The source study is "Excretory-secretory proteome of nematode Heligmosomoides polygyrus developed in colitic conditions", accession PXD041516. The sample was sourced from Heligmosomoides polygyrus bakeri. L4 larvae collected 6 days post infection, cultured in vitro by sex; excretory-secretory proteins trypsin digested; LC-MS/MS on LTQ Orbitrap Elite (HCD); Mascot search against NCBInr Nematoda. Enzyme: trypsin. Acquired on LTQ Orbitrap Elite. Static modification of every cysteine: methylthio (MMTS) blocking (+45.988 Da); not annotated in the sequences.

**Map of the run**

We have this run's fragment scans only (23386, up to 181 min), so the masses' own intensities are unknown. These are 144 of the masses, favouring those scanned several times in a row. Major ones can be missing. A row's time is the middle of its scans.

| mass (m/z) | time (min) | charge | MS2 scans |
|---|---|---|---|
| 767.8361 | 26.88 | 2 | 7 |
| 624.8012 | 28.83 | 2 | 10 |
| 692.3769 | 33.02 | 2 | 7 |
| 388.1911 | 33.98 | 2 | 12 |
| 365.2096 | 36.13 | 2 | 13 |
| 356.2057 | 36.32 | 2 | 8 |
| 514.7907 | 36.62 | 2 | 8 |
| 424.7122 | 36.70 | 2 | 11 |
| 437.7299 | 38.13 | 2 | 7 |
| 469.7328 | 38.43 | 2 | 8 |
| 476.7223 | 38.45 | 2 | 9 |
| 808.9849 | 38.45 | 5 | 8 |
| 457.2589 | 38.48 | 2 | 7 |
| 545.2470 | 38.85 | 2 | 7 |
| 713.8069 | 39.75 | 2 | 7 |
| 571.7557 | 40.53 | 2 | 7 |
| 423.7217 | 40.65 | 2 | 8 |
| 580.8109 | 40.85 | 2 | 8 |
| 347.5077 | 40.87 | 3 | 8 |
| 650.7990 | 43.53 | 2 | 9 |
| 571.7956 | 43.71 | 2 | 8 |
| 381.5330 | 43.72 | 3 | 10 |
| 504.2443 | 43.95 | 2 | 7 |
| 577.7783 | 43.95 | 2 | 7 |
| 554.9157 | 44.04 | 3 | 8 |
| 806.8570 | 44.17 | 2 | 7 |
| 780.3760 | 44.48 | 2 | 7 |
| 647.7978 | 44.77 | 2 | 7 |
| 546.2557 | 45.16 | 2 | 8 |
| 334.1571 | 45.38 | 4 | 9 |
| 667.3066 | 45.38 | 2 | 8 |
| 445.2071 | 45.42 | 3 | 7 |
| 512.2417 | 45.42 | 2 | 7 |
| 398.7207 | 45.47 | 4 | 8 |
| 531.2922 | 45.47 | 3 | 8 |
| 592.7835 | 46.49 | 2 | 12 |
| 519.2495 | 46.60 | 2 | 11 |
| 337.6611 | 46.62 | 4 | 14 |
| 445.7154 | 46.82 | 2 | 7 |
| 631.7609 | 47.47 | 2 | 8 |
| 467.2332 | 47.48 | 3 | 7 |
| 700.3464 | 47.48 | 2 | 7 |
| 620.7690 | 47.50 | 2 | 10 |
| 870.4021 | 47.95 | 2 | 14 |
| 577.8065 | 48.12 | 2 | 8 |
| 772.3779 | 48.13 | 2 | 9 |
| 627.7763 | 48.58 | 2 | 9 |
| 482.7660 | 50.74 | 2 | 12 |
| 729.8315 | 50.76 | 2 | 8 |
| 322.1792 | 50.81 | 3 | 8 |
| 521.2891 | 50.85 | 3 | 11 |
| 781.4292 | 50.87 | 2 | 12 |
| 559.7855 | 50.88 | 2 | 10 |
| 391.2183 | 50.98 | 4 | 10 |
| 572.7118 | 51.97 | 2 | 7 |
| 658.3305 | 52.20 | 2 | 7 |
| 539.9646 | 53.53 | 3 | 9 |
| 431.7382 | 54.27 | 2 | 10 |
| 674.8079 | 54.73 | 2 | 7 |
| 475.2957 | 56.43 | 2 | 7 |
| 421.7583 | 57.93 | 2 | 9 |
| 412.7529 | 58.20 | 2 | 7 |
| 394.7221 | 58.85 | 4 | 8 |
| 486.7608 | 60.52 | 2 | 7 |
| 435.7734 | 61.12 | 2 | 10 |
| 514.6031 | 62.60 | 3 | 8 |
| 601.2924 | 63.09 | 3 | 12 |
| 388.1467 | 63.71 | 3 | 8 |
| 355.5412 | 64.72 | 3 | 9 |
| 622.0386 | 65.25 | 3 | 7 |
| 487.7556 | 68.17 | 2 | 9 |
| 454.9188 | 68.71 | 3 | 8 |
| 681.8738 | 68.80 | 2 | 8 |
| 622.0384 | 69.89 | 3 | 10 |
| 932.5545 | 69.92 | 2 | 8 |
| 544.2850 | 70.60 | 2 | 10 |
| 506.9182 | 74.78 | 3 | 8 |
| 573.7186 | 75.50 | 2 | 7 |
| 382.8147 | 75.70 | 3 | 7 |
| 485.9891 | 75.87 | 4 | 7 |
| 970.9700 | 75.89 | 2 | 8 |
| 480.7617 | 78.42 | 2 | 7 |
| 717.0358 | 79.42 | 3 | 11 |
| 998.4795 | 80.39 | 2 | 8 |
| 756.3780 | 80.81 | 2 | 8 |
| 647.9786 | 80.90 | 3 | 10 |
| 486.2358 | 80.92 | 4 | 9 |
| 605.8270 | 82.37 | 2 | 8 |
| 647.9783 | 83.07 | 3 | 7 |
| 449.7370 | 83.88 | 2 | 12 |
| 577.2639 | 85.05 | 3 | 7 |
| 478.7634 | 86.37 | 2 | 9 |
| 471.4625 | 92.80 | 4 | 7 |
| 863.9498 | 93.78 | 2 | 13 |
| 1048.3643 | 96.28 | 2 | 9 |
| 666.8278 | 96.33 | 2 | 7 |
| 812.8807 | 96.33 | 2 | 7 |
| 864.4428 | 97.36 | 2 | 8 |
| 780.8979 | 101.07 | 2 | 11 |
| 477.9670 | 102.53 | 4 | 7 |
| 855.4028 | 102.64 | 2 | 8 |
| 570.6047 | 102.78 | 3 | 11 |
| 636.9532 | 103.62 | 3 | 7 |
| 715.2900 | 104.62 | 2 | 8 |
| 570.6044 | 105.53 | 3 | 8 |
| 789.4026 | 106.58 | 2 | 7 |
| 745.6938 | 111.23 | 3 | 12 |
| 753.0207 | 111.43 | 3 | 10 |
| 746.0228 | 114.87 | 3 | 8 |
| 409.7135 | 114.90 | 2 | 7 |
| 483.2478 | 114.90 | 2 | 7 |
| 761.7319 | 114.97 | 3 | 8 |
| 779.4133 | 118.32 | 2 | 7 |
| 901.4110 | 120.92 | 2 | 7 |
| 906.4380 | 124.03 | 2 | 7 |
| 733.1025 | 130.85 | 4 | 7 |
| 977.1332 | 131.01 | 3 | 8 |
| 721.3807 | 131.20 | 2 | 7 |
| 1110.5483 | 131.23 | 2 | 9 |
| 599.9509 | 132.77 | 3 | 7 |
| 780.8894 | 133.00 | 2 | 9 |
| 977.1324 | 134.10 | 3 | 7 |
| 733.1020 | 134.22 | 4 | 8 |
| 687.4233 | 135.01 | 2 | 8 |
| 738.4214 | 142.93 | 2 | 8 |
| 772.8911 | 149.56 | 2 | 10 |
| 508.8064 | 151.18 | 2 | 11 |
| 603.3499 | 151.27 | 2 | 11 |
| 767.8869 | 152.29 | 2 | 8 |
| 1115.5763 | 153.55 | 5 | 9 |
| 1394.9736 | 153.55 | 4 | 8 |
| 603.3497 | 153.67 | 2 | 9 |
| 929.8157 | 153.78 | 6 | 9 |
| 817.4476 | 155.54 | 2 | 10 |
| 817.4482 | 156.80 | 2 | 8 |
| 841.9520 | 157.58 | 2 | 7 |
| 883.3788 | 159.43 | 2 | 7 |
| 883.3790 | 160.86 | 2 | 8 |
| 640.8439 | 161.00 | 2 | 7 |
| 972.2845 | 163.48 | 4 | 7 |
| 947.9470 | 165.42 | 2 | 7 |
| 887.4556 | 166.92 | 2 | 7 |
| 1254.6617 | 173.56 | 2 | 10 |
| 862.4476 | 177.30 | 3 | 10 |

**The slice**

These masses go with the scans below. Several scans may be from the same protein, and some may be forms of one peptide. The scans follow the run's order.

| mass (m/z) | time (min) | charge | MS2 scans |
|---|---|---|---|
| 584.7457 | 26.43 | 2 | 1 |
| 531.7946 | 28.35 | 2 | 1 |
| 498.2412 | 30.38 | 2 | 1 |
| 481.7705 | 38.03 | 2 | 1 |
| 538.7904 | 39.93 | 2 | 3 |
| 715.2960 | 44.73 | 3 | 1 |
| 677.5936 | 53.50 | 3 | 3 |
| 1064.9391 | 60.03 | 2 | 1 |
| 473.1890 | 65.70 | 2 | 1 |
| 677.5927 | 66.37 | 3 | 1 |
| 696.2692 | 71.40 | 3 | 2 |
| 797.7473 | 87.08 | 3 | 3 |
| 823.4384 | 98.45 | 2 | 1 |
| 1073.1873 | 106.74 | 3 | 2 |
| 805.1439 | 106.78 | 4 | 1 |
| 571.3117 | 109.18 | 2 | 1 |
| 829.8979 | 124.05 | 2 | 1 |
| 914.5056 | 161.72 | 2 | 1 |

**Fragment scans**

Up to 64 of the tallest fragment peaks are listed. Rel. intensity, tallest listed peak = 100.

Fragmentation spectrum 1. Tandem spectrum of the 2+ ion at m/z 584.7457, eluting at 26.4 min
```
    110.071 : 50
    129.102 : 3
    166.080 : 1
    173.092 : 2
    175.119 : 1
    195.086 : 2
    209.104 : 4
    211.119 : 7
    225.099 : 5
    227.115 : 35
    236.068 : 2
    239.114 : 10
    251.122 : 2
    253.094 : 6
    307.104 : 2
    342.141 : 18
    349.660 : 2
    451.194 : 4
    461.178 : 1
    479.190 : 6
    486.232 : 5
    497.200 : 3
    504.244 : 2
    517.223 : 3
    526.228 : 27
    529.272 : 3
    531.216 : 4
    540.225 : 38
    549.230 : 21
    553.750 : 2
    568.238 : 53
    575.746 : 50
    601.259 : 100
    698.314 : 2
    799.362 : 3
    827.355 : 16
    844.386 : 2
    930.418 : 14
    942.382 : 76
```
Leading candidate: AREEDPEDHA - 99%
Identified fragments: b_5+ (601.259), b_8+ (942.382), y_5+ (568.238), precursor-H2O++ (575.746), immonium H (110.071), b_9++ (540.225), y_2+ (227.115), y_9++ (549.230), y_3+ (342.141), b_7+ (827.355), b_2-NH3+ (211.119), int. PEDH (479.190), int. DH (253.094), b_4+ (486.232), int. DH-CO (225.099), y_2-H2O+ (209.104), b_9-H2O++ (531.216), a_7+ (799.362), b_6+ (698.314), b_6++ (349.660)

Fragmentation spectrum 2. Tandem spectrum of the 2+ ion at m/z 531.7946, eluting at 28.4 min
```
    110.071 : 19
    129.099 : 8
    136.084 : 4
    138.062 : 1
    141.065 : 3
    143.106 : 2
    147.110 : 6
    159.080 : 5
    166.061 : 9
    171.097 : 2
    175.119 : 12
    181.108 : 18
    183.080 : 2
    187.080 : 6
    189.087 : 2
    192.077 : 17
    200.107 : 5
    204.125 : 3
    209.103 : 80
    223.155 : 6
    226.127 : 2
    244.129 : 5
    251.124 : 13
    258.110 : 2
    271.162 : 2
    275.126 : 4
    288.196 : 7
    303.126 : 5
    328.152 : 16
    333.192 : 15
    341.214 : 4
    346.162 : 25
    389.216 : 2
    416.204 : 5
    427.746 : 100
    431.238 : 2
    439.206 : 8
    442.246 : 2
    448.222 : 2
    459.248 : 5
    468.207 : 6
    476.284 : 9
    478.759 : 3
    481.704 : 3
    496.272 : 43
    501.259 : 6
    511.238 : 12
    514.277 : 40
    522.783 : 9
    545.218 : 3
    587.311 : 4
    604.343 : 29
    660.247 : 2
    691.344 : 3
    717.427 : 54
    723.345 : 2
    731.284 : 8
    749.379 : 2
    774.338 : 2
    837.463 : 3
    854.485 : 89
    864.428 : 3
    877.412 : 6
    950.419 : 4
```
Leading candidate: AHHLQSTIR - 99%
Identified fragments: y_7++ (427.746), y_7+ (854.485), b_2+ (209.103), y_6+ (717.427), y_8++ (496.272), y_5+ (604.343), b_3+ (346.162), immonium H (110.071), a_2+ (181.108), b_3-H2O+ (328.152), y_1+ (175.119), y_4+ (476.284), precursor-H2O++ (522.783), b_4+ (459.248), int. HH (275.126), b_5+ (587.311), y_7-NH3+ (837.463), int. ST (189.087)

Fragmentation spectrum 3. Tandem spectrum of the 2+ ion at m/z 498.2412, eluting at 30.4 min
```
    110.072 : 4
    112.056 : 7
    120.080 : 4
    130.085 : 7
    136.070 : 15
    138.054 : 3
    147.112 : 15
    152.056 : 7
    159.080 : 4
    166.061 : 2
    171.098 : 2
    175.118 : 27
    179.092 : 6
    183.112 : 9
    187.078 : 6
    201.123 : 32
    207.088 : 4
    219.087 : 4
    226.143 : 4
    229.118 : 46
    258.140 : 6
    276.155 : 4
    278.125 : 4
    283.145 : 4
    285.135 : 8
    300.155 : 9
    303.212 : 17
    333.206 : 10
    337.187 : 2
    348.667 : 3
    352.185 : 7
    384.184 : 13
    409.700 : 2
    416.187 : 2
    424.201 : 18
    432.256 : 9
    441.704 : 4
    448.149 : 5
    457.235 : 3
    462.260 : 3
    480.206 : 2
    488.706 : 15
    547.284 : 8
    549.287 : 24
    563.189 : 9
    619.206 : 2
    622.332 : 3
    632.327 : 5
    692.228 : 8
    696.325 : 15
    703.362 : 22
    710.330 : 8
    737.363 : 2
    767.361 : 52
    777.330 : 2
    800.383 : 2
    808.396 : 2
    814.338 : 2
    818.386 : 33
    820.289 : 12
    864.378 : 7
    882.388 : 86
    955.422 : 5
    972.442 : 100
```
Leading candidate: IDAM[Oxidation]SESVK - 98%
Identified fragments: y_8+ (882.388), y_7+ (767.361), b_2+ (229.118), y_8-CH4SO+ (818.386), a_2+ (201.123), y_5+ (549.287), y_7-CH4SO+ (703.362), y_6+ (696.325), y_1+ (147.112), y_7++ (384.184), b_3+ (300.155), y_8-H2O+ (864.378), y_7-CH4SO++ (352.185), y_1-NH3+ (130.085), y_6-CH4SO+ (632.327), y_8++ (441.704), y_4+ (462.260), y_6++ (348.667), y_8-CH4SO++ (409.700)

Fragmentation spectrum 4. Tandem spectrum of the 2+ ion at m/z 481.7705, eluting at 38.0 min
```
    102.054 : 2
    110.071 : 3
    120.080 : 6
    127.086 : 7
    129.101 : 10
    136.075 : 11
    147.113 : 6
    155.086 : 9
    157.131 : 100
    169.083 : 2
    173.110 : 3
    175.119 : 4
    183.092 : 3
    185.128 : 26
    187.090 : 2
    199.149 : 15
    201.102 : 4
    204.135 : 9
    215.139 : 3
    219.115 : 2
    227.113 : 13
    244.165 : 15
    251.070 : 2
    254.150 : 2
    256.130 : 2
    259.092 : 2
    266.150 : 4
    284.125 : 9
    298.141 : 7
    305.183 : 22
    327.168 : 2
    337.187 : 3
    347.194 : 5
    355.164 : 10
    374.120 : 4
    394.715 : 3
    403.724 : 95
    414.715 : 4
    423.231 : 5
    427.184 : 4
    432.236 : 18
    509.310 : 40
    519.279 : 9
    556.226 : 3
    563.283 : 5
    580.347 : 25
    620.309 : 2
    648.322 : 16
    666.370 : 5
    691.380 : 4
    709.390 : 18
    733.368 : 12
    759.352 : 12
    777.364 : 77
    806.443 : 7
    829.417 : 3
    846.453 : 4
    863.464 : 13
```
Leading candidate: VGPEAPPAPK - 99%
Identified fragments: y_8++ (403.724), y_5+ (509.310), y_6+ (580.347), y_9++ (432.236), y_7+ (709.390), y_2+ (244.165), y_9+ (863.464), a_2+ (129.101), int. GPEA (355.164), int. GPE (284.125), y_8+ (806.443), int. PEA (298.141), y_1+ (147.113), int. PEAPPA (563.283), y_9-H2O++ (423.231), int. APP (266.150), y_7-H2O+ (691.380), y_8-H2O++ (394.715), int. APPA (337.187), immonium E (102.054), b_3+ (254.150)

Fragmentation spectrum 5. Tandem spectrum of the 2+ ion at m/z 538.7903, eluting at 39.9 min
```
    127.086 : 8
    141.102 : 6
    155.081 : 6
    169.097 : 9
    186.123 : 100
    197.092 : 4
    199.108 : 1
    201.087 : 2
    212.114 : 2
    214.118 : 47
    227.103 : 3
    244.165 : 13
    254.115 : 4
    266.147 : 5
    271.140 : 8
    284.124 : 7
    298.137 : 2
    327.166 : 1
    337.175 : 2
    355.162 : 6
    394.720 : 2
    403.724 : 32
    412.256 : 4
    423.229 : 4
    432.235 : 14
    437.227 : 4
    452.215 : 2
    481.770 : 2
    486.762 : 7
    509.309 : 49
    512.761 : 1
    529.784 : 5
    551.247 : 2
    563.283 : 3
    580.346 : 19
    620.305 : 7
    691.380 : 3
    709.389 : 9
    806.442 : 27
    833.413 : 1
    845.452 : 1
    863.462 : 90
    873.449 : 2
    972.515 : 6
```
Against scan 4, this peptide measures about 114.04 Da heavier. Recurring here: that scan's y_2+, y_5+, y_6+, y_7+, y_8+, y_8++, y_9+ and y_9++.
Leading candidate: NVGPEAPPAPK - 99%
Identified fragments: a_2+ (186.123), y_9+ (863.462), y_5+ (509.309), b_2+ (214.118), y_8++ (403.724), y_8+ (806.442), y_6+ (580.346), y_9++ (432.235), y_2+ (244.165), y_7+ (709.389), int. AP (169.097), int. GP-CO (127.086), b_3+ (271.140), int. GPE (284.124), int. GP (155.081), int. GPEA (355.162), int. AP-CO (141.102), precursor-H2O++ (529.784), b_3-NH3+ (254.115), y_9-H2O++ (423.229), y_4+ (412.256), b_2-NH3+ (197.092), y_7-H2O+ (691.380), int. PE (227.103), int. PEAPPA (563.283), b_6-NH3+ (551.247), int. PEA (298.137), y_8-H2O++ (394.720), int. EA (201.087), y_10++ (481.770), b_9+ (833.413), y_9-H2O+ (845.452), int. PE-CO (199.108)

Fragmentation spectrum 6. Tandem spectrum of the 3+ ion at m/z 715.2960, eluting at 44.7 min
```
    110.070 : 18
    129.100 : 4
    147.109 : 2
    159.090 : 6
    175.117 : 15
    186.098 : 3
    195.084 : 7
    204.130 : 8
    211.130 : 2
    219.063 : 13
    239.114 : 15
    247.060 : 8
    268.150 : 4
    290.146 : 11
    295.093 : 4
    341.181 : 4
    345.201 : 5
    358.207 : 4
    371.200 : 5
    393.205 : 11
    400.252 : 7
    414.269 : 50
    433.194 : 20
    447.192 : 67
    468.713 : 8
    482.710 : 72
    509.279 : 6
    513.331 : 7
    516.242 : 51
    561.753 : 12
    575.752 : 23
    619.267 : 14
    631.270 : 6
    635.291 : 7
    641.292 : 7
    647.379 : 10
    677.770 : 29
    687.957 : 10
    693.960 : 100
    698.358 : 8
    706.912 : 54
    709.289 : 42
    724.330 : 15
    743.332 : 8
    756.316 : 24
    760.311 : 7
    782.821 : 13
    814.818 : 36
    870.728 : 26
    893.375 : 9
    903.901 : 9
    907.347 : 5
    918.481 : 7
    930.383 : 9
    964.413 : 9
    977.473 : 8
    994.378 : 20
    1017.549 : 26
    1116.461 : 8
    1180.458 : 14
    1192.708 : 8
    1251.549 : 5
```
Leading candidate: REEPEDHAWSM[Oxidation]EDPEDR - 90%
Identified fragments: precursor-CH4SO+++ (693.960), b_8++ (482.710), b_7++ (447.192), y_4+ (516.242), precursor-H2O+++ (709.289), b_13++ (814.818), b_6+ (756.316), b_9++ (575.752), y_8+ (994.378), immonium H (110.070), y_1+ (175.117), y_9+ (1180.458), b_10++ (619.267), y_2+ (290.146), b_7+ (893.375), y_8-CH4SO+ (930.383), b_8+ (964.413), y_9-CH4SO+ (1116.461), y_6+ (760.311), b_5+ (641.292), immonium W (159.090), y_5+ (631.270), y_7+ (907.347)

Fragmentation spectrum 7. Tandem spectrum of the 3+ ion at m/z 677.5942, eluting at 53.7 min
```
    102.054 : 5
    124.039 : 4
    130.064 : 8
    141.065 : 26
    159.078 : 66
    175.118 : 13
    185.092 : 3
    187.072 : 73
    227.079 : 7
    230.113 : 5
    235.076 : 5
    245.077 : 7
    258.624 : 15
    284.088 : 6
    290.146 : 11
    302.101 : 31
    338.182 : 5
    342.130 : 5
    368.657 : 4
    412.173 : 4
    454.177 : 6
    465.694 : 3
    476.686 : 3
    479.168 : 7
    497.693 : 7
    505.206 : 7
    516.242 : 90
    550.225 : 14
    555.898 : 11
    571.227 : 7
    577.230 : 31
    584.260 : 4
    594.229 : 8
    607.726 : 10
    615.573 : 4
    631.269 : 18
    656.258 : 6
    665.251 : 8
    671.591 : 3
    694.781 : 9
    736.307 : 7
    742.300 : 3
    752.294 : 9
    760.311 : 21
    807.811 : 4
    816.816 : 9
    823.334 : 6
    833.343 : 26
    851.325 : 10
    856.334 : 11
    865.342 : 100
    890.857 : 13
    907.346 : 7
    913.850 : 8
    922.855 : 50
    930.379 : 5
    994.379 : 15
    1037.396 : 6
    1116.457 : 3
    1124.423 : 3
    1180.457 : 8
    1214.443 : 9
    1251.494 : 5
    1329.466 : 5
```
Leading candidate: GEDPEDHAWSM[Oxidation]EDPEDR - 99%
Identified fragments: y_14++ (865.342), y_4+ (516.242), b_2+ (187.072), a_2+ (159.078), y_15++ (922.855), y_14+++ (577.230), b_3+ (302.101), y_14-CH4SO++ (833.343), y_6+ (760.311), y_5+ (631.269), y_4++ (258.624), y_8+ (994.379), int. PEDHA (550.225), y_1+ (175.118), y_15-CH4SO++ (890.857), y_14-H2O++ (856.334), y_2+ (290.146), b_8+ (851.325), y_12++ (752.294), y_13++ (816.816), y_11++ (694.781), y_15-H2O++ (913.850), y_9+ (1180.457), int. PEDHAW (736.307), y_7+ (907.346), y_8++ (497.693), int. ED (245.077), b_3-H2O+ (284.088), b_9+ (1037.396), y_7++ (454.177), precursor-CH4SO+++ (656.258), immonium E (102.054), y_8-CH4SO+ (930.379), y_10+ (1251.494), int. EDP (342.130), int. SM[Oxidation] (235.076), y_13-H2O++ (807.811), y_15+++ (615.573), y_9-CH4SO+ (1116.457), b_10+ (1124.423), y_8-CH4SO++ (465.694), y_6-H2O+ (742.300), precursor-H2O+++ (671.591)

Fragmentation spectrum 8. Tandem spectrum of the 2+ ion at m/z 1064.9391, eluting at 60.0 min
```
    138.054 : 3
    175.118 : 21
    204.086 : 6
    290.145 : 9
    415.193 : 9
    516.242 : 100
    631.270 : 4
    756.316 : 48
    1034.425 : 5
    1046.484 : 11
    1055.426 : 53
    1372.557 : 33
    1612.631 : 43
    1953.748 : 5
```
Leading candidate: REEPEDHAWSMEDPEDR at M+1 - 90%
Identified fragments: y_4+ (516.242), precursor-H2O++ (1055.426), b_6+ (756.316), b_13+ (1612.631), y_11+ (1372.557), y_1+ (175.118), b_3+ (415.193), y_2+ (290.145), b_16+ (1953.748), y_5+ (631.270)

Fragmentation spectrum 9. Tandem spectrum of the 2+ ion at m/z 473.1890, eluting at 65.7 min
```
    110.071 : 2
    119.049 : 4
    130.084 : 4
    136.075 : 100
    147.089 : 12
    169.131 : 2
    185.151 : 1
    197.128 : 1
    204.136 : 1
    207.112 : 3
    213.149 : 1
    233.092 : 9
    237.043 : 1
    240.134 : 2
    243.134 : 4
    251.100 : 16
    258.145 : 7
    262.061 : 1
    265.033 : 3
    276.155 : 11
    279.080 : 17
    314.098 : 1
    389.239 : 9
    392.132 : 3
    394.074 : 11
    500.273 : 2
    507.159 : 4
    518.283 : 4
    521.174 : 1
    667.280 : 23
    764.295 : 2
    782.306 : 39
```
Leading candidate: YDCELEK - 99%
Identified fragments: immonium Y (136.075), y_6+ (782.306), y_5+ (667.280), a_2+ (251.100), int. DCE (394.074), y_2+ (276.155), y_3+ (389.239), y_2-H2O+ (258.145), int. EL (243.134), y_1-NH3+ (130.084), y_4+ (518.283), int. DCEL (507.159), int. CEL (392.132), int. DC (265.033), y_6-H2O+ (764.295), y_4-H2O+ (500.273), int. CELE (521.174)

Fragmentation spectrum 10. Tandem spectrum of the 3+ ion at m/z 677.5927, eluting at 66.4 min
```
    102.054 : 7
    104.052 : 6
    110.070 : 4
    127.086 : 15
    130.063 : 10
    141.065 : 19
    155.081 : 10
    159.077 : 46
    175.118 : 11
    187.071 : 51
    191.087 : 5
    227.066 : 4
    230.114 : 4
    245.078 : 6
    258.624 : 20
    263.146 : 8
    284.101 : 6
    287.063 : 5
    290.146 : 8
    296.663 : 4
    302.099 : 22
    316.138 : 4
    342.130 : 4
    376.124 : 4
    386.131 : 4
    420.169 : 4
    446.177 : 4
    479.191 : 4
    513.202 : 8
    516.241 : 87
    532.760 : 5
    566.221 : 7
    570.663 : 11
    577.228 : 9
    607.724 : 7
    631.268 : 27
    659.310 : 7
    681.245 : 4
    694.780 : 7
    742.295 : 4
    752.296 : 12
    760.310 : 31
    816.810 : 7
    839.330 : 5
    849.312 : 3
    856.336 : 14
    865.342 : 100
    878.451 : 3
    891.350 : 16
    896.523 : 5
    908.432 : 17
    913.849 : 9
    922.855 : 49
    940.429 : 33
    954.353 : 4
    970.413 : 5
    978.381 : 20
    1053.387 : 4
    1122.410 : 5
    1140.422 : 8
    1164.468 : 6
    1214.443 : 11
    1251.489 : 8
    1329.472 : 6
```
Leading candidate: GEDPEDHSWSMEDPEDR - 99%
Identified fragments: y_14++ (865.342), y_4+ (516.241), b_2+ (187.071), y_15++ (922.855), a_2+ (159.077), y_6+ (760.310), y_5+ (631.268), b_3+ (302.099), y_8+ (978.381), y_4++ (258.624), y_7+ (891.350), y_14-H2O++ (856.336), y_12++ (752.296), y_1+ (175.118), y_14+++ (577.228), y_15-H2O++ (913.849), y_10+ (1251.489), y_2+ (290.146), b_10+ (1140.422), y_11++ (694.780), immonium E (102.054), int. PEDHS (566.221), y_13++ (816.810), int. ED (245.078), y_9+ (1164.468), immonium M (104.052), b_10-H2O+ (1122.410), int. ED-H2O (227.066), y_5++ (316.138), int. EDP (342.130), int. PEDH (479.191), y_7++ (446.177), immonium H (110.070), y_6-H2O+ (742.295), b_9+ (1053.387)

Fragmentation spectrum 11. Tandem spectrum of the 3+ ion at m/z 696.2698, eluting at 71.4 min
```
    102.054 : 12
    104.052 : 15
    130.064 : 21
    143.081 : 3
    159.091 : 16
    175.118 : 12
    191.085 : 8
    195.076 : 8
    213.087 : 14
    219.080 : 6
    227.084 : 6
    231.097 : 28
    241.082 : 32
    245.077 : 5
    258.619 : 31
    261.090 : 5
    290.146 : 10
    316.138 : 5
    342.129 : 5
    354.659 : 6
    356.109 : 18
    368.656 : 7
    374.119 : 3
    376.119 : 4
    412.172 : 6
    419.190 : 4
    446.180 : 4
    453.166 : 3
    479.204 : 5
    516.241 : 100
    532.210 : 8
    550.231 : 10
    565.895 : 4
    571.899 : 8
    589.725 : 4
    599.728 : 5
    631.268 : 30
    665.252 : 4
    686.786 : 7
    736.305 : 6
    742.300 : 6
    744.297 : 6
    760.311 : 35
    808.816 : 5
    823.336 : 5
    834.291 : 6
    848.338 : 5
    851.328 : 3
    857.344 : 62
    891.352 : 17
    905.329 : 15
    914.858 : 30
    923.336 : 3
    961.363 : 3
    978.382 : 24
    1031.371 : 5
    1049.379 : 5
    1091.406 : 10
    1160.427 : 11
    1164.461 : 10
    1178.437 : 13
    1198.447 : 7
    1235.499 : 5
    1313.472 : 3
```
Leading candidate: EEDPEDHAWSMEDPEDR - 99%
Identified fragments: y_4+ (516.241), y_14++ (857.344), y_6+ (760.311), b_2-H2O+ (241.082), y_5+ (631.268), y_15++ (914.858), a_2+ (231.097), y_8+ (978.382), b_3-H2O+ (356.109), y_7+ (891.352), immonium W (159.091), b_8-H2O+ (905.329), immonium M (104.052), int. DP (213.087), b_10-H2O+ (1178.437), a_1+ (102.054), y_1+ (175.118), y_2+ (290.146), y_9+ (1164.461), b_9-H2O+ (1091.406), y_14+++ (571.899), int. SM-CO (191.085), y_11++ (686.786), y_12++ (744.297), int. PEDHAW (736.305), int. SM (219.080), b_7-H2O+ (834.291), y_6-H2O+ (742.300), y_5++ (316.138), y_14-H2O++ (848.338), int. EDP (342.129), y_10+ (1235.499), int. ME (261.090), int. ED (245.077), y_13++ (808.816), y_7++ (446.180), b_10-H2O++ (589.725), y_3+ (419.190), int. MED (376.119), y_8-NH3+ (961.363), b_3+ (374.119), b_4-H2O+ (453.166), b_8+ (923.336)

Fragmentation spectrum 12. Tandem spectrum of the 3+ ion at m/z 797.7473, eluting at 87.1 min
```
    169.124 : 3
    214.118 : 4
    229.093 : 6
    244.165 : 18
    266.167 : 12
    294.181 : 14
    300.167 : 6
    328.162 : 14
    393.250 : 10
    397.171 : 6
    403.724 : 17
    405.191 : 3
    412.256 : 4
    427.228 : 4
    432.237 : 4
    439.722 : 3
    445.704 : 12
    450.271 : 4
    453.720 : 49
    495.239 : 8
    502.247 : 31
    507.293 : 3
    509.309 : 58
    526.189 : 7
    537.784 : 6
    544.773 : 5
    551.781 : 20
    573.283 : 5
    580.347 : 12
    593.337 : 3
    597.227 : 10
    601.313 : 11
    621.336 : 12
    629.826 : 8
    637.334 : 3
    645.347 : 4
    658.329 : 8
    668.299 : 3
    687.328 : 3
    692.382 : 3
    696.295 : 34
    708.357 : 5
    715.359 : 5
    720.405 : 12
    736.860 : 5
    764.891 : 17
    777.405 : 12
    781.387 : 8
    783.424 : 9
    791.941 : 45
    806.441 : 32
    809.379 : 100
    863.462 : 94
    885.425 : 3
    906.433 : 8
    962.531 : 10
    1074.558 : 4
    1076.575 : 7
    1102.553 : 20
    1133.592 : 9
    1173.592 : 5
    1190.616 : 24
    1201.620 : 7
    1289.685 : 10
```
Compared with scan 5, the neutral mass is about 1314.65 Da heavier. Recurring here: that scan's y_2+, y_4+, y_5+, y_6+, y_8+, y_8++, y_9+ and y_9++.
Leading candidate: GDSHEAVLPPVVGGNVGPEAPPAPK - 99%
Identified fragments: b_8+ (809.379), y_9+ (863.462), y_5+ (509.309), b_9++ (453.720), y_17++ (791.941), b_7+ (696.295), y_8+ (806.441), b_10++ (502.247), y_13+ (1190.616), b_11+ (1102.553), b_11++ (551.781), y_2+ (244.165), b_16++ (764.891), y_8++ (403.724), int. PPV (294.181), int. VGGN (328.162), y_6+ (580.347), b_12++ (601.313), b_6+ (597.227), y_10+ (962.531), int. PPVV (393.250), y_14+ (1289.685), y_17-NH3++ (783.424), y_12+ (1133.592), b_14++ (658.329), a_8+ (781.387), b_9+ (906.433), b_13++ (629.826), b_12+ (1201.620), y_11+ (1076.575), b_5+ (526.189), int. GGN (229.093), y_13-NH3+ (1173.592), b_15++ (715.359), y_14++ (645.347), y_9++ (432.237), int. PPVVG (450.271), a_11+ (1074.558), y_4+ (412.256), int. NV (214.118), a_7+ (668.299), int. PPVVGG (507.293), b_8++ (405.191)

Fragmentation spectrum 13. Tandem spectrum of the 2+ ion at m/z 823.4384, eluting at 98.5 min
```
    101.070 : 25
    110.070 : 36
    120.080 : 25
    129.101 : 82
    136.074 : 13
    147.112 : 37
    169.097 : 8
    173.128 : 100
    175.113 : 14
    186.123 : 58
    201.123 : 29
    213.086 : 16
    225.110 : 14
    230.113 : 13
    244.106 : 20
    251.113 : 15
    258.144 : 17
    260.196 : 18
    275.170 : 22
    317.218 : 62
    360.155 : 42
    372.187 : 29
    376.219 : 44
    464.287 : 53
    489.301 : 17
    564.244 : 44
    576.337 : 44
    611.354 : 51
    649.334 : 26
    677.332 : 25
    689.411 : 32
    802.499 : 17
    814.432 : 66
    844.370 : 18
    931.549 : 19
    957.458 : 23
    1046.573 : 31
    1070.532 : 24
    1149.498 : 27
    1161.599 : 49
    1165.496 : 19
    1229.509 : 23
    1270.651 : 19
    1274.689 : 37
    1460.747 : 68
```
Leading candidate: GKGELDDEILSLTQK - 99%
Identified fragments: int. LS-CO (173.128), y_1-H2O+ (129.101), y_13+ (1460.747), precursor-H2O++ (814.432), b_2+ (186.123), y_10+ (1161.599), y_5+ (576.337), y_3+ (376.219), y_11+ (1274.689), y_1+ (147.112), y_6+ (689.411), y_9+ (1046.573), b_4+ (372.187), int. LS (201.123), immonium Q (101.070), b_10+ (1070.532), b_9+ (957.458), y_2+ (275.170), b_12+ (1270.651), y_8+ (931.549), b_8+ (844.370), y_7+ (802.499), y_4+ (489.301), y_2-NH3+ (258.144), int. TQ (230.113), b_2-NH3+ (169.097)

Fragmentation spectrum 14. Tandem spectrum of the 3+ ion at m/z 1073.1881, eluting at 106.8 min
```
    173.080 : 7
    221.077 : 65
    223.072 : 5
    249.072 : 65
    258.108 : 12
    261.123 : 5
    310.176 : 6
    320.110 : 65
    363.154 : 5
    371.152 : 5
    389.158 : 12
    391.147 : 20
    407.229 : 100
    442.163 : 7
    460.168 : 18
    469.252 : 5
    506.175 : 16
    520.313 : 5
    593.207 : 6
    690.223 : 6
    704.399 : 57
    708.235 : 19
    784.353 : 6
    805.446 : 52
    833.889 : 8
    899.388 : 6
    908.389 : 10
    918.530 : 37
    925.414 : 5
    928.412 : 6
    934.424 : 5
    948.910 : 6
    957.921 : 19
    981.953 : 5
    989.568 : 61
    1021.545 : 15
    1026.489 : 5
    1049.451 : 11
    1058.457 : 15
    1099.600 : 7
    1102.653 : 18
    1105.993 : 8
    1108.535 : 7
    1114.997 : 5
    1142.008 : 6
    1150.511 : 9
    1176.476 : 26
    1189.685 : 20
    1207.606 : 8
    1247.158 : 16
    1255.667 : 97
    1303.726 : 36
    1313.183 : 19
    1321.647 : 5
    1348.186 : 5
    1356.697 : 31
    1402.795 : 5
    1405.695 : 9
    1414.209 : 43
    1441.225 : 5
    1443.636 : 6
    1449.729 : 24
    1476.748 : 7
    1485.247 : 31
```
Leading candidate: CVAADSDPNTRPGIEENVNSLAITPSIPYK - 99%
Identified fragments: y_3+ (407.229), y_23++ (1255.667), b_2+ (249.072), a_2+ (221.077), b_3+ (320.110), y_9+ (989.568), y_6+ (704.399), y_7+ (805.446), y_26++ (1414.209), y_8+ (918.530), y_12+ (1303.726), y_25++ (1356.697), y_28++ (1485.247), b_11+ (1176.476), y_27++ (1449.729), y_11+ (1189.685), b_4+ (391.147), y_24++ (1313.183), b_18++ (957.921), b_7+ (708.235), y_10+ (1102.653), b_5+ (506.175), y_23-NH3++ (1247.158), y_19++ (1021.545), b_20++ (1058.457), int. AAD (258.108), b_20-H2O++ (1049.451), b_17++ (908.389), y_26-NH3++ (1405.695), b_22++ (1150.511), b_21-H2O++ (1105.993), y_20++ (1099.600), b_22-NH3++ (1142.008), b_17-H2O++ (899.388), b_7-H2O+ (690.223), b_18-H2O++ (948.910), b_6+ (593.207), y_2+ (310.176), b_14+ (1443.636), b_21++ (1114.997), a_4+ (363.154), int. PY (261.123), int. PNTR (469.252), y_27-NH3++ (1441.225), y_4+ (520.313), y_25-NH3++ (1348.186), y_13+ (1402.795)

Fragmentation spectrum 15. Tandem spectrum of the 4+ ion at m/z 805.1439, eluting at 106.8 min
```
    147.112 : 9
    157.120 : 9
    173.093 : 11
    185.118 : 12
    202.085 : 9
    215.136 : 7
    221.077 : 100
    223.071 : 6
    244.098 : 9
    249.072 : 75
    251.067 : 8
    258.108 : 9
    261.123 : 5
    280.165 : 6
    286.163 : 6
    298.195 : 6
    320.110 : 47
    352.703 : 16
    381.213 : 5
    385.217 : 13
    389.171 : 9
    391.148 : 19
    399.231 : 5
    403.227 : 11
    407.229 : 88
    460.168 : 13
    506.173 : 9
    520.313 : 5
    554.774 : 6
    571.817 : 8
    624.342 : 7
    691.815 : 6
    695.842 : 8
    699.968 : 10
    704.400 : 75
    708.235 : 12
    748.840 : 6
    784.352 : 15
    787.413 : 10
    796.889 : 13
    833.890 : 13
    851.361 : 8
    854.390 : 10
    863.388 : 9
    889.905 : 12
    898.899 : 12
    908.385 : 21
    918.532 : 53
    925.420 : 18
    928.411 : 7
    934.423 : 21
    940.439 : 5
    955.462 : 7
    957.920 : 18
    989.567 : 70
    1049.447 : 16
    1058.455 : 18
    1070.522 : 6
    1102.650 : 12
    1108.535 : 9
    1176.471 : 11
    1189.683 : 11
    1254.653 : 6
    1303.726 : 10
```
Same neutral mass as scan 14, at another charge and at about the same time. Recurring here: scan 14's y_3+, y_4+, y_6+, y_8+, y_9+, y_10+, y_11+ and y_12+.
Leading candidate: CVAADSDPNTRPGIEENVNSLAITPSIPYK - 99%
Identified fragments: a_2+ (221.077), y_3+ (407.229), b_2+ (249.072), y_6+ (704.400), y_9+ (989.567), y_8+ (918.532), b_3+ (320.110), b_17++ (908.385), b_4+ (391.148), b_20++ (1058.455), b_18++ (957.920), y_6++ (352.703), b_20-H2O++ (1049.447), b_7+ (708.235), y_10+ (1102.650), y_11+ (1189.683), b_11+ (1176.471), y_7++ (403.227), y_12+ (1303.726), b_5+ (506.173), y_1+ (147.112), int. AAD (258.108), b_16++ (851.361), y_4+ (520.313), int. PY (261.123)

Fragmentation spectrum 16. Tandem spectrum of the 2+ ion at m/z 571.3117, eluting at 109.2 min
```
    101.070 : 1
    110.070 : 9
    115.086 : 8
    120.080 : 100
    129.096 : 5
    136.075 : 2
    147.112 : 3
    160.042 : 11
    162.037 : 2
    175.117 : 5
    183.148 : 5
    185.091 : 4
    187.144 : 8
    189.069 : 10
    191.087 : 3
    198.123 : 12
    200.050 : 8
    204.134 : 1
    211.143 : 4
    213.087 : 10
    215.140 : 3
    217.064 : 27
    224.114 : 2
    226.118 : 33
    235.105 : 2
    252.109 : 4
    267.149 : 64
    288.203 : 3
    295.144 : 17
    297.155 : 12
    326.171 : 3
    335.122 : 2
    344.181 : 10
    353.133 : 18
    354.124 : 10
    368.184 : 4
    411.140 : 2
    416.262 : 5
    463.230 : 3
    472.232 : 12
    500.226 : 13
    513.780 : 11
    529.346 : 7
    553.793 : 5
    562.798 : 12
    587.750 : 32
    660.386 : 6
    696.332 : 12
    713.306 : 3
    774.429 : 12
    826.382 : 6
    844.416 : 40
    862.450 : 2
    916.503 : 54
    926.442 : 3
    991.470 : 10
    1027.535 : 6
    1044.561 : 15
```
Leading candidate: PQAANMLQLR - 99%
Identified fragments: y_8+ (916.503), b_2+ (226.118), y_9+ (1044.561), y_6+ (774.429), a_2+ (198.123), precursor-NH3++ (562.798), b_3+ (297.155), y_4+ (529.346), y_5+ (660.386), y_9-NH3+ (1027.535), y_3+ (416.262), y_1+ (175.117), y_2+ (288.203), immonium Q (101.070)

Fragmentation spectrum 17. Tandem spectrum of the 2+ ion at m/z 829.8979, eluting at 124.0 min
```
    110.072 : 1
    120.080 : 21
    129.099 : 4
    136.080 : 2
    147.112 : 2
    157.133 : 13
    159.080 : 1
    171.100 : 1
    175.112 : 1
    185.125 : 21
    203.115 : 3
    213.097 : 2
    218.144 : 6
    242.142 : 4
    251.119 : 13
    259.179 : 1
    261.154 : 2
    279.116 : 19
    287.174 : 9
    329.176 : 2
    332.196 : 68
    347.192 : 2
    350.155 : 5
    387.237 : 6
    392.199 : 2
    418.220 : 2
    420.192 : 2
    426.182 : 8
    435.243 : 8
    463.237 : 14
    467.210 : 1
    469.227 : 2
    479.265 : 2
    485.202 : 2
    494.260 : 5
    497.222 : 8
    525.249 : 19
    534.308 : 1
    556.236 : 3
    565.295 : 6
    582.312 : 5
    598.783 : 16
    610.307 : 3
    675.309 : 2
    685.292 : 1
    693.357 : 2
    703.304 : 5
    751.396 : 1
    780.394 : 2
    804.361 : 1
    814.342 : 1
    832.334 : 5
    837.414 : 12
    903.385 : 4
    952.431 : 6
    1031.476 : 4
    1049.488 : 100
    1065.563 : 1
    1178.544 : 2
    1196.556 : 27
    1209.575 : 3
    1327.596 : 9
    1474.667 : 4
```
Leading candidate: AIFMFPDGSQAFEAK - 99%
Identified fragments: y_10+ (1049.488), b_3+ (332.196), y_11+ (1196.556), b_2+ (185.125), immonium F (120.080), int. FM (279.116), y_10++ (525.249), y_11++ (598.783), b_4+ (463.237), int. FM-CO (251.119), a_2+ (157.133), y_8+ (837.414), y_12+ (1327.596), a_4+ (435.243), int. FMF (426.182), y_5+ (565.295), y_9+ (952.431), a_5+ (582.312), y_4+ (494.260), y_10-H2O+ (1031.476), y_13+ (1474.667), int. PDGSQA (556.236), b_5+ (610.307), y_1+ (147.112), y_3+ (347.192), int. PDGSQ (485.202), y_6+ (693.357), y_7+ (780.394), y_11-H2O+ (1178.544), int. IFM (392.199)

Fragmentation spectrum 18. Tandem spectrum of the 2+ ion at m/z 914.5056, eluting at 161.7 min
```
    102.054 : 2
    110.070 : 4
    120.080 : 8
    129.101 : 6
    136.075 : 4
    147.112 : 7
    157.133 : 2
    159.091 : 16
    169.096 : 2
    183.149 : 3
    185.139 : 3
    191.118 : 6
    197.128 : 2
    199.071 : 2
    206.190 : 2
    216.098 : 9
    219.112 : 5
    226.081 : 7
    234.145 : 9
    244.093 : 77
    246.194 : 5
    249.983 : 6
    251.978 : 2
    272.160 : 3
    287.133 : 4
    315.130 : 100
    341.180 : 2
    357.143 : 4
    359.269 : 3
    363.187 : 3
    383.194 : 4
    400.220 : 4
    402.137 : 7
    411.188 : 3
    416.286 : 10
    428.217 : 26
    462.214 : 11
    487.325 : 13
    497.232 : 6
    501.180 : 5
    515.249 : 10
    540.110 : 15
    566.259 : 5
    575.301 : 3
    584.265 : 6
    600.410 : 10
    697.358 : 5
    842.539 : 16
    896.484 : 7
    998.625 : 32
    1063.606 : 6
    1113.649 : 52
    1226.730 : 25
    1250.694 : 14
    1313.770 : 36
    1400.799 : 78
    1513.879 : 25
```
Leading candidate: NEALSSLDGVELLAGLVK - 99%
Identified fragments: b_3+ (315.130), y_14+ (1400.799), b_2+ (244.093), y_11+ (1113.649), y_13+ (1313.770), y_10+ (998.625), b_4+ (428.217), y_12+ (1226.730), y_15+ (1513.879), y_8+ (842.539), y_5+ (487.325), y_4+ (416.286), b_5+ (515.249), y_6+ (600.410), a_2+ (216.098), y_1+ (147.112), b_2-H2O+ (226.081), b_6-H2O+ (584.265), b_5-H2O+ (497.232), y_1-H2O+ (129.101), b_7-H2O+ (697.358), a_3+ (287.133), a_4+ (400.220), b_4-NH3+ (411.188), int. ALS (272.160), y_3+ (359.269), immonium E (102.054)

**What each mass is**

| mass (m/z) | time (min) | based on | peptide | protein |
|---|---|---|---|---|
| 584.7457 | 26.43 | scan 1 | AREEDPEDHA | a variant or close relative of Secreted protein (A0A183FRZ5) |
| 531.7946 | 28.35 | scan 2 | AHHLQSTIR | Venom allergen/ancylostoma secreted protein-like 9 (G4XWX8) |
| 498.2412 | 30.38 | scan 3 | IDAM[Oxidation]SESVK | Venom allergen/ancylostoma secreted protein-like 9 (G4XWX8) |
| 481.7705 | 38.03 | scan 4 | VGPEAPPAPK | Secreted protein (A0A183FTH2) |
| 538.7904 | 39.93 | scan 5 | NVGPEAPPAPK | Secreted protein (A0A183FTH2) |
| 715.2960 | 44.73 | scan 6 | REEPEDHAWSM[Oxidation]EDPEDR | Secreted protein (A0A183FRZ5) |
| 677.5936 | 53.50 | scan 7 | GEDPEDHAWSM[Oxidation]EDPEDR | Secreted protein (A0A183FRZ5) |
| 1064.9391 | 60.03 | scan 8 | REEPEDHAWSMEDPEDR at M+1 | Secreted protein (A0A183FRZ5) |
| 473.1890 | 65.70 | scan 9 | YDCELEK | Venom allergen/ancylostoma secreted protein-like 9 (G4XWX8) |
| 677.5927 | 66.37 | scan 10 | GEDPEDHSWSMEDPEDR | Secreted protein (A0A183FRZ5) |
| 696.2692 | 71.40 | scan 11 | EEDPEDHAWSMEDPEDR | a variant or close relative of Secreted protein (A0A183FRZ5) |
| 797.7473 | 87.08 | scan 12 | GDSHEAVLPPVVGGNVGPEAPPAPK | Secreted protein (A0A183FTH2) |
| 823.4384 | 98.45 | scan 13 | GKGELDDEILSLTQK | Geranylgeranyl transferase type-2 subunit alpha (A0A3P8B3Q1) |
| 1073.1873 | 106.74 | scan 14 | CVAADSDPNTRPGIEENVNSLAITPSIPYK | Venom allergen/ancylostoma secreted protein-like 9 (G4XWX8) |
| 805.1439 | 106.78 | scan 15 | CVAADSDPNTRPGIEENVNSLAITPSIPYK | Venom allergen/ancylostoma secreted protein-like 9 (G4XWX8) |
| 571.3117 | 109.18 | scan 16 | PQAANMLQLR | Venom allergen/ancylostoma secreted protein-like 9 (G4XWX8) |
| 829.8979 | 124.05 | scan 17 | AIFMFPDGSQAFEAK | UBX domain-containing protein (A0A183GH19) |
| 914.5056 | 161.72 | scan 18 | NEALSSLDGVELLAGLVK | Geranylgeranyl transferase type-2 subunit alpha (A0A3P8B3Q1) |

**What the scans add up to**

- Scans 1, 6, 7, 8, 10 and 11: 5 peptides of Secreted protein (HPBE_LOCUS10656, A0A183FRZ5) or of its close relatives.
- Scans 2, 3, 9, 14, 15 and 16: 5 peptides of Venom allergen/ancylostoma secreted protein-like 9 (G4XWX8). These scans cover residues 283-299, 308-346 and 366-374 of its 443 residues.
- Scans 4, 5 and 12: 3 peptides of Secreted protein (HPBE_LOCUS11368, A0A183FTH2). These scans cover residues 45-69 of its 75 residues.
- Scans 13 and 18: 2 peptides of Geranylgeranyl transferase type-2 subunit alpha (HPBE_LOCUS15897, A0A3P8B3Q1). These scans cover residues 40-54 and 374-391 of its 490 residues.